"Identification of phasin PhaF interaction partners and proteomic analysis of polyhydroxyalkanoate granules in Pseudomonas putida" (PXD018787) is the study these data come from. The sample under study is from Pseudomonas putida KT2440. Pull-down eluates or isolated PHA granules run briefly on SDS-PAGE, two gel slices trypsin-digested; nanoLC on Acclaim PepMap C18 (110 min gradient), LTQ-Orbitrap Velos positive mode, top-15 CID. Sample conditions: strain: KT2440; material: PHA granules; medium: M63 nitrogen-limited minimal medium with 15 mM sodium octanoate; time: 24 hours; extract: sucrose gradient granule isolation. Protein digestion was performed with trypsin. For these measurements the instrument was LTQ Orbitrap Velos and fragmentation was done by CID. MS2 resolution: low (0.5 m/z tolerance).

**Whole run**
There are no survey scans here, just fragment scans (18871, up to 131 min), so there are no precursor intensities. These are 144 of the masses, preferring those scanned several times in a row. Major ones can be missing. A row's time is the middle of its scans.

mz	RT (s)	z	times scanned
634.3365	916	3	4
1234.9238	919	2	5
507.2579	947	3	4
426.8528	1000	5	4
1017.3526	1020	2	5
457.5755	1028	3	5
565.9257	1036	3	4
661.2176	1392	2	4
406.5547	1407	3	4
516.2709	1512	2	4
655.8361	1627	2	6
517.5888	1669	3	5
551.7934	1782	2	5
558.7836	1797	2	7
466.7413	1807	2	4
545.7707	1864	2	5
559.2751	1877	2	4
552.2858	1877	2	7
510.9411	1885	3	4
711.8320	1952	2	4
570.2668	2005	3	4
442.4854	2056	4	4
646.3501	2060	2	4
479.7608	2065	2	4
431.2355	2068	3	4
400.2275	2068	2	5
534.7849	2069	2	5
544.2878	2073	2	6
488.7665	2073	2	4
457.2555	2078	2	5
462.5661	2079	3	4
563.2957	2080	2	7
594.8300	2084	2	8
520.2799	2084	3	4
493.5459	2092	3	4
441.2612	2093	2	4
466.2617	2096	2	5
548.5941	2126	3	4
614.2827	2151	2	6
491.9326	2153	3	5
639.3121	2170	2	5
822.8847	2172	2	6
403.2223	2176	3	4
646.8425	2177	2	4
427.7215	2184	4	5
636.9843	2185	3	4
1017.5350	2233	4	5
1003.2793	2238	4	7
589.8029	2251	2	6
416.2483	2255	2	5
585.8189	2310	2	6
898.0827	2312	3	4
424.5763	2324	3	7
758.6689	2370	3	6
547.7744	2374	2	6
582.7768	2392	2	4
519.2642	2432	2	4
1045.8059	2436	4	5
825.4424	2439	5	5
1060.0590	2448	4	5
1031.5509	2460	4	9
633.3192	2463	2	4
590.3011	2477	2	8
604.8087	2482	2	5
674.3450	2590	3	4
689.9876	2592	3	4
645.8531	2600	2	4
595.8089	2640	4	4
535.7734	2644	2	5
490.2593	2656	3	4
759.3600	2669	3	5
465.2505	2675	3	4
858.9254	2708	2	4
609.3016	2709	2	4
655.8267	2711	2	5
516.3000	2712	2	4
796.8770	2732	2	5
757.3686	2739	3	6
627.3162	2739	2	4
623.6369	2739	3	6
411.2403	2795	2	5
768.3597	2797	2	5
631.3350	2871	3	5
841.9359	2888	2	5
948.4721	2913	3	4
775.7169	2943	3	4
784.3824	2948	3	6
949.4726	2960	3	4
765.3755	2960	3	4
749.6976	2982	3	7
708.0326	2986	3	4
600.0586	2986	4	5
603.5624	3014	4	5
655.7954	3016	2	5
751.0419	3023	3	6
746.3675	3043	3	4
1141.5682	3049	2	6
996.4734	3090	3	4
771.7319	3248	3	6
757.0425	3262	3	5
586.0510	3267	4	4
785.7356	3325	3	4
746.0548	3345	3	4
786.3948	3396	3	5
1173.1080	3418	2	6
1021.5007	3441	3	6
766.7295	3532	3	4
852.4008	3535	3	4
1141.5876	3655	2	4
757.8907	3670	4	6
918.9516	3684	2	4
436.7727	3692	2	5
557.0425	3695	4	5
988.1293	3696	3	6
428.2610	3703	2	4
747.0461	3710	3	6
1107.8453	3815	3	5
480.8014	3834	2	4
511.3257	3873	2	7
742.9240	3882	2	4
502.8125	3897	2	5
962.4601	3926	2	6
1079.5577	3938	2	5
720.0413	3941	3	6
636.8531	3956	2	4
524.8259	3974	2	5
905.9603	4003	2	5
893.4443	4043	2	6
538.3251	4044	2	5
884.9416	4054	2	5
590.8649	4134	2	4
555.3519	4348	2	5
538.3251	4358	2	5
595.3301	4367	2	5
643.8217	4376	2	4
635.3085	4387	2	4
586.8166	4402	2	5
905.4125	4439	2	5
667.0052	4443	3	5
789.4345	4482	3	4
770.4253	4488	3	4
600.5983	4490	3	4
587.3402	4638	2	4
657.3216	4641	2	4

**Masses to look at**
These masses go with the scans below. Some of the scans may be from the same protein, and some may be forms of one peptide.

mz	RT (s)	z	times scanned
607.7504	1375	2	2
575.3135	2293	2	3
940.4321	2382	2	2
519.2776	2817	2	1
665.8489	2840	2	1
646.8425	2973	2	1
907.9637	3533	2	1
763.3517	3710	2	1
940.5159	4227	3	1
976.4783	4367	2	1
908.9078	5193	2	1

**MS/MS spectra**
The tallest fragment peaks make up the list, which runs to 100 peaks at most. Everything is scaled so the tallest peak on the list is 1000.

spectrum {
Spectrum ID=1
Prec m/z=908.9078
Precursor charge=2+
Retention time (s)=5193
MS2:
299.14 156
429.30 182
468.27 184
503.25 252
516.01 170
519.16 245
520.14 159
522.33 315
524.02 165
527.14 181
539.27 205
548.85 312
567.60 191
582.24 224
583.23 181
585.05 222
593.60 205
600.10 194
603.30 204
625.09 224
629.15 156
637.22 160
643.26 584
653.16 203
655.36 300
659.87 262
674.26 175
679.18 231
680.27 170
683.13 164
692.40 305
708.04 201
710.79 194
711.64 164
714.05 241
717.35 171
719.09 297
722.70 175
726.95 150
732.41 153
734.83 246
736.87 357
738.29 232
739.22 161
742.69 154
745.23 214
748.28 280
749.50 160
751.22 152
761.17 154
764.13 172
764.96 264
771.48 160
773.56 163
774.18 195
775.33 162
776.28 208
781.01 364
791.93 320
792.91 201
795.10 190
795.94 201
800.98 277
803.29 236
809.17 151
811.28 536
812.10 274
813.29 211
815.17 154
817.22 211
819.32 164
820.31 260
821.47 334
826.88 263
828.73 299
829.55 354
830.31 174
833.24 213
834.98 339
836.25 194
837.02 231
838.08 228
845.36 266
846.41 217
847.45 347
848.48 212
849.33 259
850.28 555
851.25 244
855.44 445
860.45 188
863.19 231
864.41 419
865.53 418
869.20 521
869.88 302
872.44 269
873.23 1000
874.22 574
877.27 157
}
Putative IDs: no confident match

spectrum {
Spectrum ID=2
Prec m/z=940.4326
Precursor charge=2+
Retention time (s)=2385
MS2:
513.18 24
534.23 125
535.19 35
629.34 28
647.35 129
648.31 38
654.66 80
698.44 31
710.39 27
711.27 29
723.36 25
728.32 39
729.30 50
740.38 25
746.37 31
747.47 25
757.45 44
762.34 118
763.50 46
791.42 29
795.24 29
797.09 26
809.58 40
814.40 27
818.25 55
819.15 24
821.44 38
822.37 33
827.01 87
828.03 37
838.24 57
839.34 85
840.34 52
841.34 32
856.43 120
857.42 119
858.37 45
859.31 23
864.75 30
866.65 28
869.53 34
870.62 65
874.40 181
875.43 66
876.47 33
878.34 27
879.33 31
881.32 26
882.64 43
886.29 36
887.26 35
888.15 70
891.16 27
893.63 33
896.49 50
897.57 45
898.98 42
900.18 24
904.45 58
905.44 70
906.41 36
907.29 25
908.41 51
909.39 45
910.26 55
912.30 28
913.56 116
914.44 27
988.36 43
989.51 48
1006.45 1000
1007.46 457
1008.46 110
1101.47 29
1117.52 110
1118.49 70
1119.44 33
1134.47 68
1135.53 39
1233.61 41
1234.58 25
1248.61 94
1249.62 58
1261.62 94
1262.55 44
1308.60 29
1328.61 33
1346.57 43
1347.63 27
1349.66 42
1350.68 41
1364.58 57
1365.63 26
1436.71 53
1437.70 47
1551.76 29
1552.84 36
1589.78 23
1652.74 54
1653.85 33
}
Putative IDs:
  VQTDSTNQPFDINEGSK (almost certain, 99%)
Fragment annotation: 1006.45 is y9, 1007.46 is y9 isotope, 874.40 is b8, 647.35 is y6, 534.23 is y5, 856.43 is b8-H2O, 762.34 is y7, 1117.52 is y10-NH3, 1248.61 is y11, 827.01 is y15++, 1134.47 is y10, 875.43 is b8 isotope, 1249.62 is y11 isotope, 1652.74 is y15, 1436.71 is y13, 729.30 is b7-NH3, 1437.70 is y13 isotope, 763.50 is y7 isotope, 1346.57 is b12, 1349.66 is y12, 1233.61 is b11, 1350.68 is y12 isotope, 728.32 is b7-H2O, 1135.53 is y10 isotope, 648.31 is y6 isotope, 535.19 is y5 isotope, 1328.61 is b12-H2O, 1653.85 is y15 isotope, 746.37 is b7, 1551.76 is y14, 1101.47 is b10-NH3, 629.34 is y6-H2O, 1347.63 is b12 isotope, 1234.58 is b11 isotope, 513.18 is b5-H2O, 1589.78 is b14

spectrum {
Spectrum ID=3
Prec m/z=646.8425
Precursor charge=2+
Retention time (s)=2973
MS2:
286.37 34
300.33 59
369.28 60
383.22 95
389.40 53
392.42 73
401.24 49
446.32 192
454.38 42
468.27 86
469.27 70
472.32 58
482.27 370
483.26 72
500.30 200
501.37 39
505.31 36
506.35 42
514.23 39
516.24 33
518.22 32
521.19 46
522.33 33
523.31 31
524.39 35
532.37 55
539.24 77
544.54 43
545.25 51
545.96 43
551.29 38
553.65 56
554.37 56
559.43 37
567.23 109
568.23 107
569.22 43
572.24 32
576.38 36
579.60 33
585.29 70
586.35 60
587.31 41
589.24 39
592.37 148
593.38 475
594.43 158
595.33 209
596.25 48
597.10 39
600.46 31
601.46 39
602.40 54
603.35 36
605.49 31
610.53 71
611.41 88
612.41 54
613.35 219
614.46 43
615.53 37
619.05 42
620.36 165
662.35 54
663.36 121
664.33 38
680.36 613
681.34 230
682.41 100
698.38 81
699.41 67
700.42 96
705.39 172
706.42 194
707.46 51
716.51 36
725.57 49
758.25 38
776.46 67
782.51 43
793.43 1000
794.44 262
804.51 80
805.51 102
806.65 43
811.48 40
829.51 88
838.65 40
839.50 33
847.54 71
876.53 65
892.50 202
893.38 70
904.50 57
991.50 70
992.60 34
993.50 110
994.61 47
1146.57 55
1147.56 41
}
Putative IDs:
  ADLTVISFGGANK (almost certain, 99%)
Fragment annotation: 793.43 is y8, 680.36 is y7, 593.38 is y6, 482.27 is b5-H2O, 794.44 is y8 isotope, 681.34 is y7 isotope, 613.35 is b6, 595.33 is b6-H2O, 892.50 is y9, 500.30 is b5, 446.32 is y5, 594.43 is y6 isotope, 663.36 is y7-NH3, 993.50 is y10, 700.42 is b7, 383.22 is b4-H2O, 829.51 is b8-H2O, 611.41 is y12++, 483.26 is b5-H2O isotope, 847.54 is b8, 893.38 is y9 isotope, 776.46 is y8-NH3, 472.32 is a5, 904.50 is b9, 1146.57 is b12, 662.35 is y7-H2O, 401.24 is b4, 596.25 is b6-H2O isotope, 994.61 is y10 isotope, 614.46 is b6 isotope, 1147.56 is b12 isotope, 501.37 is b5 isotope, 664.33 is y7-NH3 isotope

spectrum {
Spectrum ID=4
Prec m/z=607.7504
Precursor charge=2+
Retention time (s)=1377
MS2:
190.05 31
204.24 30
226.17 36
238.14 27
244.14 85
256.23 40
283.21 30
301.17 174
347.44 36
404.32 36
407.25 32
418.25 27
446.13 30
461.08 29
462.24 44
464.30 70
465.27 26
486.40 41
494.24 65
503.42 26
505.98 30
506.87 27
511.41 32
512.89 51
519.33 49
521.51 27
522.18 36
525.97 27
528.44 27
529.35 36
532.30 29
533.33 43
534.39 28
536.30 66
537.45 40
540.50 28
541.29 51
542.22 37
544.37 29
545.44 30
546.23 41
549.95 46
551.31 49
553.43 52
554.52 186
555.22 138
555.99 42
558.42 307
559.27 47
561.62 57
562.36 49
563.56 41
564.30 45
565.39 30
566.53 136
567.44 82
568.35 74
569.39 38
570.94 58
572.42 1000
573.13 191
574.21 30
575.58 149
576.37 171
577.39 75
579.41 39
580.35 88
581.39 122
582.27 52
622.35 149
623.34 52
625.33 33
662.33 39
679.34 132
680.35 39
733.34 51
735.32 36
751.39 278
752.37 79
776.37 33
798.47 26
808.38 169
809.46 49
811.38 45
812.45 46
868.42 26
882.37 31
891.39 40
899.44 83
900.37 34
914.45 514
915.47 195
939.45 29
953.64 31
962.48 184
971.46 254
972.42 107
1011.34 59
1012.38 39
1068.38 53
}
Putative IDs:
  DQYEQM[Oxidation]AE[Carbamidomethyl]K (less likely, 25%)
  DQYEQM[Oxidation]AEK[Carbamidomethyl] (less likely, 5%)
The doubt is over which residue is modified.
Fragment annotation for the first candidate: 971.46 is y7, 808.38 is y6, 679.34 is y5, 972.42 is y7 isotope, 244.14 is b2, 536.30 is b4, 1068.38 is b8, 551.31 is y4, 809.46 is y6 isotope, 811.38 is b6, 533.33 is y4-H2O, 662.33 is y5-NH3, 680.35 is y5 isotope, 226.17 is b2-H2O, 404.32 is y3, 407.25 is b3, 882.37 is b7

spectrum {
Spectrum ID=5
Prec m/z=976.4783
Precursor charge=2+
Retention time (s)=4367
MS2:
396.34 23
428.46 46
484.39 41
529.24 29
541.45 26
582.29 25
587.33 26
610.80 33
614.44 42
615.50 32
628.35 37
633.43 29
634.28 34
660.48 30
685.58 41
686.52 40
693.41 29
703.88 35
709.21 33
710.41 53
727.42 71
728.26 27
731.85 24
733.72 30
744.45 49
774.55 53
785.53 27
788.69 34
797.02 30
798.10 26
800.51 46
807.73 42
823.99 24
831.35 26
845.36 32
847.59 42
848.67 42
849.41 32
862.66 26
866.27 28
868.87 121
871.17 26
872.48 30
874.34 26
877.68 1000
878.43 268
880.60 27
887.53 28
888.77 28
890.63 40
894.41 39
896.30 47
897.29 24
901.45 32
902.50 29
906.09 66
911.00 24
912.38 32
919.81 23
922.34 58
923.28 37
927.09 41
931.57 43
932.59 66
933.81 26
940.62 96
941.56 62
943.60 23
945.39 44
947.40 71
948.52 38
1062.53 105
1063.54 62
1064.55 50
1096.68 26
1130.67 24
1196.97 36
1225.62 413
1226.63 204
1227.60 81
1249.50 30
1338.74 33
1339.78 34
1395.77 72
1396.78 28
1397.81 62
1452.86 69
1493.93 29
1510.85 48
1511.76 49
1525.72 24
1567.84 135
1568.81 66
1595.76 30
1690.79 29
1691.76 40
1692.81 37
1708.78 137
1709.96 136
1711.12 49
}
Putative IDs:
  VVWN[Deamidated]GGIYDFDAWAIPK (almost certain, 98%)
Fragment annotation: 877.68 is y15++, 1225.62 is y10, 1226.63 is y10 isotope, 1708.78 is b15, 1709.96 is b15 isotope, 1567.84 is y14, 868.87 is y15-H2O++ or y15-NH3++, 1062.53 is y9, 1395.77 is y12, 727.42 is b7, 1568.81 is y14 isotope, 1063.54 is y9 isotope, 710.41 is b7-NH3, 800.51 is y7, 428.46 is y4, 614.44 is y5, 685.58 is y6, 1691.76 is b15-NH3, 1692.81 is b15-NH3 isotope, 1249.50 is b11-H2O, 872.48 is b8-H2O, 1595.76 is b14, 529.24 is a5, 1690.79 is b15-H2O, 1396.78 is y12 isotope, 728.26 is b7 isotope

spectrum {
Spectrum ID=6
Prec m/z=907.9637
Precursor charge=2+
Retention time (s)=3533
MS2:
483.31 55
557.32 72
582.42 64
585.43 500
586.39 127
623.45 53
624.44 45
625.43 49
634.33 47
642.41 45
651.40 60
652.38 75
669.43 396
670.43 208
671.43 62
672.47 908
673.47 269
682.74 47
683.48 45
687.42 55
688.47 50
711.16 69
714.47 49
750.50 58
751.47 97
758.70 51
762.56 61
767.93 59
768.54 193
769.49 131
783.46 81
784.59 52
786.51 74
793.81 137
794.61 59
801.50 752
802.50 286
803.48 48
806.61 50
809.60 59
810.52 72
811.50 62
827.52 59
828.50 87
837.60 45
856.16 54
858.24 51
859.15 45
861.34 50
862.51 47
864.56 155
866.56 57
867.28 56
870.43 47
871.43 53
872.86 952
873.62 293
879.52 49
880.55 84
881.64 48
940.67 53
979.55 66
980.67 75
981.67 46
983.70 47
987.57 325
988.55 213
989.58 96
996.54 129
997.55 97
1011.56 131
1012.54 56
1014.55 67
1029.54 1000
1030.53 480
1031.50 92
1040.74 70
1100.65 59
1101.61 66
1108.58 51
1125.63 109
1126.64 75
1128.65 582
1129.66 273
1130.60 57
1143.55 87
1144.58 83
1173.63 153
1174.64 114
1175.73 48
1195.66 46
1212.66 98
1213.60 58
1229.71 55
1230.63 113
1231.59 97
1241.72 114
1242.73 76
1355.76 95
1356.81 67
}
Putative IDs:
  SVSWNLVEVESPELAR (almost certain, 99%)
Fragment annotation: 1029.54 is y9, 672.47 is y6, 801.50 is y7, 1128.65 is y10, 585.43 is y5, 1030.53 is y9 isotope, 669.43 is b6-H2O, 802.50 is y7 isotope, 1129.66 is y10 isotope, 673.47 is y6 isotope, 768.54 is b7-H2O, 864.56 is y15++, 1011.56 is y9-H2O, 996.54 is b9-H2O, 586.39 is y5 isotope, 1241.72 is y11, 1230.63 is b11, 1125.63 is b10-H2O, 1212.66 is b11-H2O, 1231.59 is b11 isotope, 1355.76 is y12, 1143.55 is b10, 783.46 is y7-H2O, 1242.73 is y11 isotope, 786.51 is b7, 557.32 is b5-NH3, 1356.81 is y12 isotope, 1014.55 is b9, 687.42 is b6, 784.59 is y7-H2O isotope

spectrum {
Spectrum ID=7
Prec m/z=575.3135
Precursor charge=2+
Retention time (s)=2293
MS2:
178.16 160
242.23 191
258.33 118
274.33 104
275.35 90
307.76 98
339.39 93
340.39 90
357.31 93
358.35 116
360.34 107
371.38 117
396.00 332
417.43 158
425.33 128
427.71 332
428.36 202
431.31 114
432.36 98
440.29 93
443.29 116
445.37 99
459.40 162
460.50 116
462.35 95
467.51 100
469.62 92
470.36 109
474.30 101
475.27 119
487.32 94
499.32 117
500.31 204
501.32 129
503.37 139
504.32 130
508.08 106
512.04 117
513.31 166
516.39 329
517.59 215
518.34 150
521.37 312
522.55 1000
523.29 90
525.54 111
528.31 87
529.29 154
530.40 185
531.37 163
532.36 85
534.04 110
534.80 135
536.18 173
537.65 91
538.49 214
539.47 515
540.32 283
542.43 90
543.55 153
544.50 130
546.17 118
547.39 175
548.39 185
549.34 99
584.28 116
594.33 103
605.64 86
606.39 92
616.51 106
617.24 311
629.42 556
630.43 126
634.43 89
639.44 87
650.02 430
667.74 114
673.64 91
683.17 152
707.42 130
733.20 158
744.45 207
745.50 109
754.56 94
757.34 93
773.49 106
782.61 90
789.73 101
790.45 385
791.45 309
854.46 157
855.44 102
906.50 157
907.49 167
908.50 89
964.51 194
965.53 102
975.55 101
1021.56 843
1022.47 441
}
Putative IDs:
  KGGYDLVLER (almost certain, 99%)
Fragment annotation: 1021.56 is y9, 629.42 is y5, 1022.47 is y9 isotope, 516.39 is y4, 521.37 is b5, 744.45 is y6, 964.51 is y8, 907.49 is y7, 630.43 is y5 isotope, 499.32 is y4-NH3, 745.50 is y6 isotope, 965.53 is y8 isotope, 975.55 is b9, 634.43 is b6, 908.50 is y7 isotope

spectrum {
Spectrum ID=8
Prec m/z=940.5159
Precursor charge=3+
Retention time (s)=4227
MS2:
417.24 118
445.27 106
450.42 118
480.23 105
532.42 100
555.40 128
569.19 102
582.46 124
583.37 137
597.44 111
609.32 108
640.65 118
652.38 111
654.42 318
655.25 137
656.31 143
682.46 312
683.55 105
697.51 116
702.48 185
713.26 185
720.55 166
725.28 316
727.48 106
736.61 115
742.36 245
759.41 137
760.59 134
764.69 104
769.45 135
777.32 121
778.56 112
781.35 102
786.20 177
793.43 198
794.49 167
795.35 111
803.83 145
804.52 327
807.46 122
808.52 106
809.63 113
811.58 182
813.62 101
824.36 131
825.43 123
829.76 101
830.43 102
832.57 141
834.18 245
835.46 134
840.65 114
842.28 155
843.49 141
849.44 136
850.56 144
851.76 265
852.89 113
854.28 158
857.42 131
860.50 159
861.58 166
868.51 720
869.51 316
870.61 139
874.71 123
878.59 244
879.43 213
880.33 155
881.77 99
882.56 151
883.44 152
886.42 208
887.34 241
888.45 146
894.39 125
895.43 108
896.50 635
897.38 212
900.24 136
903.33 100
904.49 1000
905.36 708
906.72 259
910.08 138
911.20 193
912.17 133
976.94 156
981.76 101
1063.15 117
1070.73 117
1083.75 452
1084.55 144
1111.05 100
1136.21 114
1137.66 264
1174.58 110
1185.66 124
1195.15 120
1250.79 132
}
Putative IDs:
  LAELAGVPAESVLPFSTGVIGEPLPVEK (highly likely, 90%)
Fragment annotation: 868.51 is y8, 1083.75 is y21++, 804.52 is b9-H2O, 654.42 is b7, 869.51 is y8 isotope, 682.46 is y6, 1137.66 is y11 or b12, 811.58 is y7, 842.28 is y16++ or b17++, 655.25 is b7 isotope, 1250.79 is b13, 555.40 is b6, 683.55 is y6 isotope

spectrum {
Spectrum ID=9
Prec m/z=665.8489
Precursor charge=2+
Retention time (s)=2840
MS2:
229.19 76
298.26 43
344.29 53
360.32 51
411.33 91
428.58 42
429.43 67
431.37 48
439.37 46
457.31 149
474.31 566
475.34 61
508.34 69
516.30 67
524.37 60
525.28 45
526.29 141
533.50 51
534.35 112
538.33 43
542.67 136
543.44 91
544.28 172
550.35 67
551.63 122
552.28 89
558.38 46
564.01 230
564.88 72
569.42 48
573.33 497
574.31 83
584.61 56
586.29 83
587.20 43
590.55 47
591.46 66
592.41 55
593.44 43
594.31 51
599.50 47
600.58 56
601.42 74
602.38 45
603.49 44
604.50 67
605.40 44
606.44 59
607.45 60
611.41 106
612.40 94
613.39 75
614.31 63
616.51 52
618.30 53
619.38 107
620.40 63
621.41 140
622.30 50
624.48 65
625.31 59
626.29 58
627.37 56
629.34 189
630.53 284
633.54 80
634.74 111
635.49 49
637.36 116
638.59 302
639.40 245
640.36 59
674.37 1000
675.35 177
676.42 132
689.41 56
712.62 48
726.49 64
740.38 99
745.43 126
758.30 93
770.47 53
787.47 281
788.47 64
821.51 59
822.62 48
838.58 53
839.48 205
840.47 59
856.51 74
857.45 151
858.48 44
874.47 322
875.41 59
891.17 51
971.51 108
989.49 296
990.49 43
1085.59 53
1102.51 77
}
Putative IDs:
  LDIDSLTVNNAR (almost certain, 99%)
Fragment annotation: 674.37 is y6, 474.31 is y4, 573.33 is y5, 874.47 is y8, 989.49 is y9, 787.47 is y7, 839.48 is b8-H2O, 629.34 is a6, 675.35 is y6 isotope, 544.28 is b5, 857.45 is b8, 457.31 is b4, 526.29 is b5-H2O, 971.51 is b9, 740.38 is b7-H2O, 758.30 is b7, 552.28 is y10++, 574.31 is y5 isotope, 1102.51 is y10, 856.51 is y8-H2O, 516.30 is a5, 788.47 is y7 isotope, 475.34 is y4 isotope, 840.47 is b8-H2O isotope, 875.41 is y8 isotope, 770.47 is y7-NH3, 360.32 is y3, 858.48 is b8 isotope, 990.49 is y9 isotope

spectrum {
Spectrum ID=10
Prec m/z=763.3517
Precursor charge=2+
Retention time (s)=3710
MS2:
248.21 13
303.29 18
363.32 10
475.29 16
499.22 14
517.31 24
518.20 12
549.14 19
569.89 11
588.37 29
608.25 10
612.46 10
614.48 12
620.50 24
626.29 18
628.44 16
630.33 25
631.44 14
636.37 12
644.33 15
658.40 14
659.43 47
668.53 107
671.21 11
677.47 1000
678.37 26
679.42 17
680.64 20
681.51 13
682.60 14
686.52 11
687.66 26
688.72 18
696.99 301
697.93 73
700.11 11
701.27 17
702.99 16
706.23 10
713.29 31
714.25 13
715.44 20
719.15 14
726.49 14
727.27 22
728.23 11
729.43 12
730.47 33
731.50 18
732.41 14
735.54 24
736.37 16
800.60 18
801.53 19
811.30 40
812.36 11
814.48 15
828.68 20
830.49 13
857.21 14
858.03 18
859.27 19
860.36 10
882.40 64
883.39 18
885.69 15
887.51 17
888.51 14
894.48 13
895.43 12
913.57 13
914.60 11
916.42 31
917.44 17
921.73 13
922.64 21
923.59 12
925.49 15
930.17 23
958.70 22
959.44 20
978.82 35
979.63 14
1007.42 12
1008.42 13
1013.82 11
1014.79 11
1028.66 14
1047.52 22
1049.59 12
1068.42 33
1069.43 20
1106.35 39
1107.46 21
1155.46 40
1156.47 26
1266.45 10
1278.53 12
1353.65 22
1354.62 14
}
Putative IDs:
  TAPTSWADFWDTK (almost certain, 98%)
Fragment annotation: 677.47 is y11++, 668.53 is y11-H2O++, 882.40 is y7, 1155.46 is y9, 811.30 is y6, 1068.42 is y8, 1156.47 is y9 isotope, 1353.65 is y11, 715.44 is b7, 959.44 is b9-H2O, 1069.43 is y8 isotope, 883.39 is y7 isotope, 1354.62 is y11 isotope

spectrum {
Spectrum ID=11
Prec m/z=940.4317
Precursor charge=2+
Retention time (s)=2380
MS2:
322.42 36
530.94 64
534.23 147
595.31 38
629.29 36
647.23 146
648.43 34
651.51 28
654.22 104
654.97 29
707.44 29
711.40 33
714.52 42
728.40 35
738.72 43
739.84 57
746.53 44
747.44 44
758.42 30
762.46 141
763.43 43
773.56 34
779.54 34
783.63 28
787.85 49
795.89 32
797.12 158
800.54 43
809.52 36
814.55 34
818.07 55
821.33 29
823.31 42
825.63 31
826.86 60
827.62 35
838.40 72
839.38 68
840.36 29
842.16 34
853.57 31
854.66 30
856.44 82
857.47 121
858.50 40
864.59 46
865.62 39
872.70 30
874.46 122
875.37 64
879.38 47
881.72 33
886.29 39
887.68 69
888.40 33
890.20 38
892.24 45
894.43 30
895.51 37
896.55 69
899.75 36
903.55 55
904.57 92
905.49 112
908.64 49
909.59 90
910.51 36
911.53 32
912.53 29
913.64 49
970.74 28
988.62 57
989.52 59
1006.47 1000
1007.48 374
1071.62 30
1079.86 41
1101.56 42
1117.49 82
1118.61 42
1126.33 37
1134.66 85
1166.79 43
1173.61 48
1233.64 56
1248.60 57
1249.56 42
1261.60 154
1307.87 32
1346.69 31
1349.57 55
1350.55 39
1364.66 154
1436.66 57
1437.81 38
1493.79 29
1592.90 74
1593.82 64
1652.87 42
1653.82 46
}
The same precursor as scan 2 and at about the same time. Shared peaks include that scan's y6, y7, y9, y10, y11, y12, y13 and y15.
Putative IDs:
  VQTDSTNQPFDINEGSK (almost certain, 99%)
Fragment annotation: 1006.47 is y9, 1007.48 is y9 isotope, 534.23 is y5, 647.23 is y6, 762.46 is y7, 874.46 is b8, 857.47 is b8-NH3, 909.59 is y8, 1134.66 is y10, 1117.49 is y10-NH3, 856.44 is b8-H2O, 875.37 is b8 isotope, 989.52 is y9-NH3, 1436.66 is y13, 1248.60 is y11, 1233.64 is b11, 1349.57 is y12, 1653.82 is y15 isotope, 746.53 is b7, 763.43 is y7 isotope, 1652.87 is y15, 1101.56 is b10-NH3, 1249.56 is y11 isotope, 858.50 is b8-NH3 isotope, 1350.55 is y12 isotope, 1437.81 is y13 isotope, 910.51 is y8 isotope, 728.40 is b7-H2O, 1346.69 is b12

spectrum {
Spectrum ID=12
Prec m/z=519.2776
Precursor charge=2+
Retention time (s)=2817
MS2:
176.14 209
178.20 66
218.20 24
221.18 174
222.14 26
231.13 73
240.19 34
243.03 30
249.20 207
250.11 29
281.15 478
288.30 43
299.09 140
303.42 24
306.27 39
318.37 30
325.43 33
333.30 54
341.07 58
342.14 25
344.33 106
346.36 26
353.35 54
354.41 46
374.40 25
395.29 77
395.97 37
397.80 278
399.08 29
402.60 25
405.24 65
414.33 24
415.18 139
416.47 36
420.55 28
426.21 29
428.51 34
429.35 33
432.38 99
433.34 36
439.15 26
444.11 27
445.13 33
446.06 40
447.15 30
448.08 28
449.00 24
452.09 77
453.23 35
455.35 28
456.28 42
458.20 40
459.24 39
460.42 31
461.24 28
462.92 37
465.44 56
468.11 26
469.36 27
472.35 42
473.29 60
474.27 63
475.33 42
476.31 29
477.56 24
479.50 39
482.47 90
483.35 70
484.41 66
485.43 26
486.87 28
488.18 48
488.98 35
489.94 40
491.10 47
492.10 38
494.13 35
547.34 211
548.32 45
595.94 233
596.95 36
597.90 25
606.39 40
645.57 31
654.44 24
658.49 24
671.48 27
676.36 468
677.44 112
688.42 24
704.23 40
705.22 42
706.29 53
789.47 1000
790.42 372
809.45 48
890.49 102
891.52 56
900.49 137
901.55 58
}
Putative IDs:
  FTLEDTLAK (almost certain, 99%)
Fragment annotation: 789.47 is y7, 676.36 is y6, 790.42 is y7 isotope, 547.34 is y5, 249.20 is b2, 221.18 is a2, 677.44 is y6 isotope, 344.33 is b3-H2O, 890.49 is y8, 432.38 is y4, 231.13 is b2-H2O, 473.29 is b4-H2O, 548.32 is y5 isotope, 606.39 is b5, 433.34 is y4 isotope, 218.20 is y2, 414.33 is y4-H2O

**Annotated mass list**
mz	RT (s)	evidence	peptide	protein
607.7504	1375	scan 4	DQYEQM[Oxidation]AE[Carbamidomethyl]K (only a guess)	KRT16 of Homo sapiens (or a close relative), a contaminant, if the peptide is right
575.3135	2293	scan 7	KGGYDLVLER	Skp-like protein (Q88MH1)
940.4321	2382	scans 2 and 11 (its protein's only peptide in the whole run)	VQTDSTNQPFDINEGSK	peptidoglycan glycosyltransferase (Q88NZ5) (rests on one peptide)
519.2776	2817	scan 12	FTLEDTLAK	hyuC
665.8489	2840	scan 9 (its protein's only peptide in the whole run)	LDIDSLTVNNAR	AsmA domain-containing protein (Q88R47) (rests on one peptide)
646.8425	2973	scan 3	ADLTVISFGGANK	Polyamine ABC transporter, periplasmic polyamine-binding protein (Q88QS6)
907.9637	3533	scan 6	SVSWNLVEVESPELAR	Polyamine ABC transporter, periplasmic polyamine-binding protein (Q88QS6)
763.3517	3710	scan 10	TAPTSWADFWDTK	Polyamine ABC transporter, periplasmic polyamine-binding protein (Q88QS6)
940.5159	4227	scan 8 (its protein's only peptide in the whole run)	LAELAGVPAESVLPFSTGVIGEPLPVEK	argJ (rests on one peptide)
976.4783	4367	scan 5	VVWN[Deamidated]GGIYDFDAWAIPK	Polyamine ABC transporter, periplasmic polyamine-binding protein (Q88QS6)
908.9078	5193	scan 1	no label	-

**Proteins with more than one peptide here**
- Scans 3, 5, 6 and 10: 4 peptides of Polyamine ABC transporter, periplasmic polyamine-binding protein (PP_0412, Q88QS6). These scans cover residues 23-35, 74-89, 138-150 and 243-259 of its 344 residues.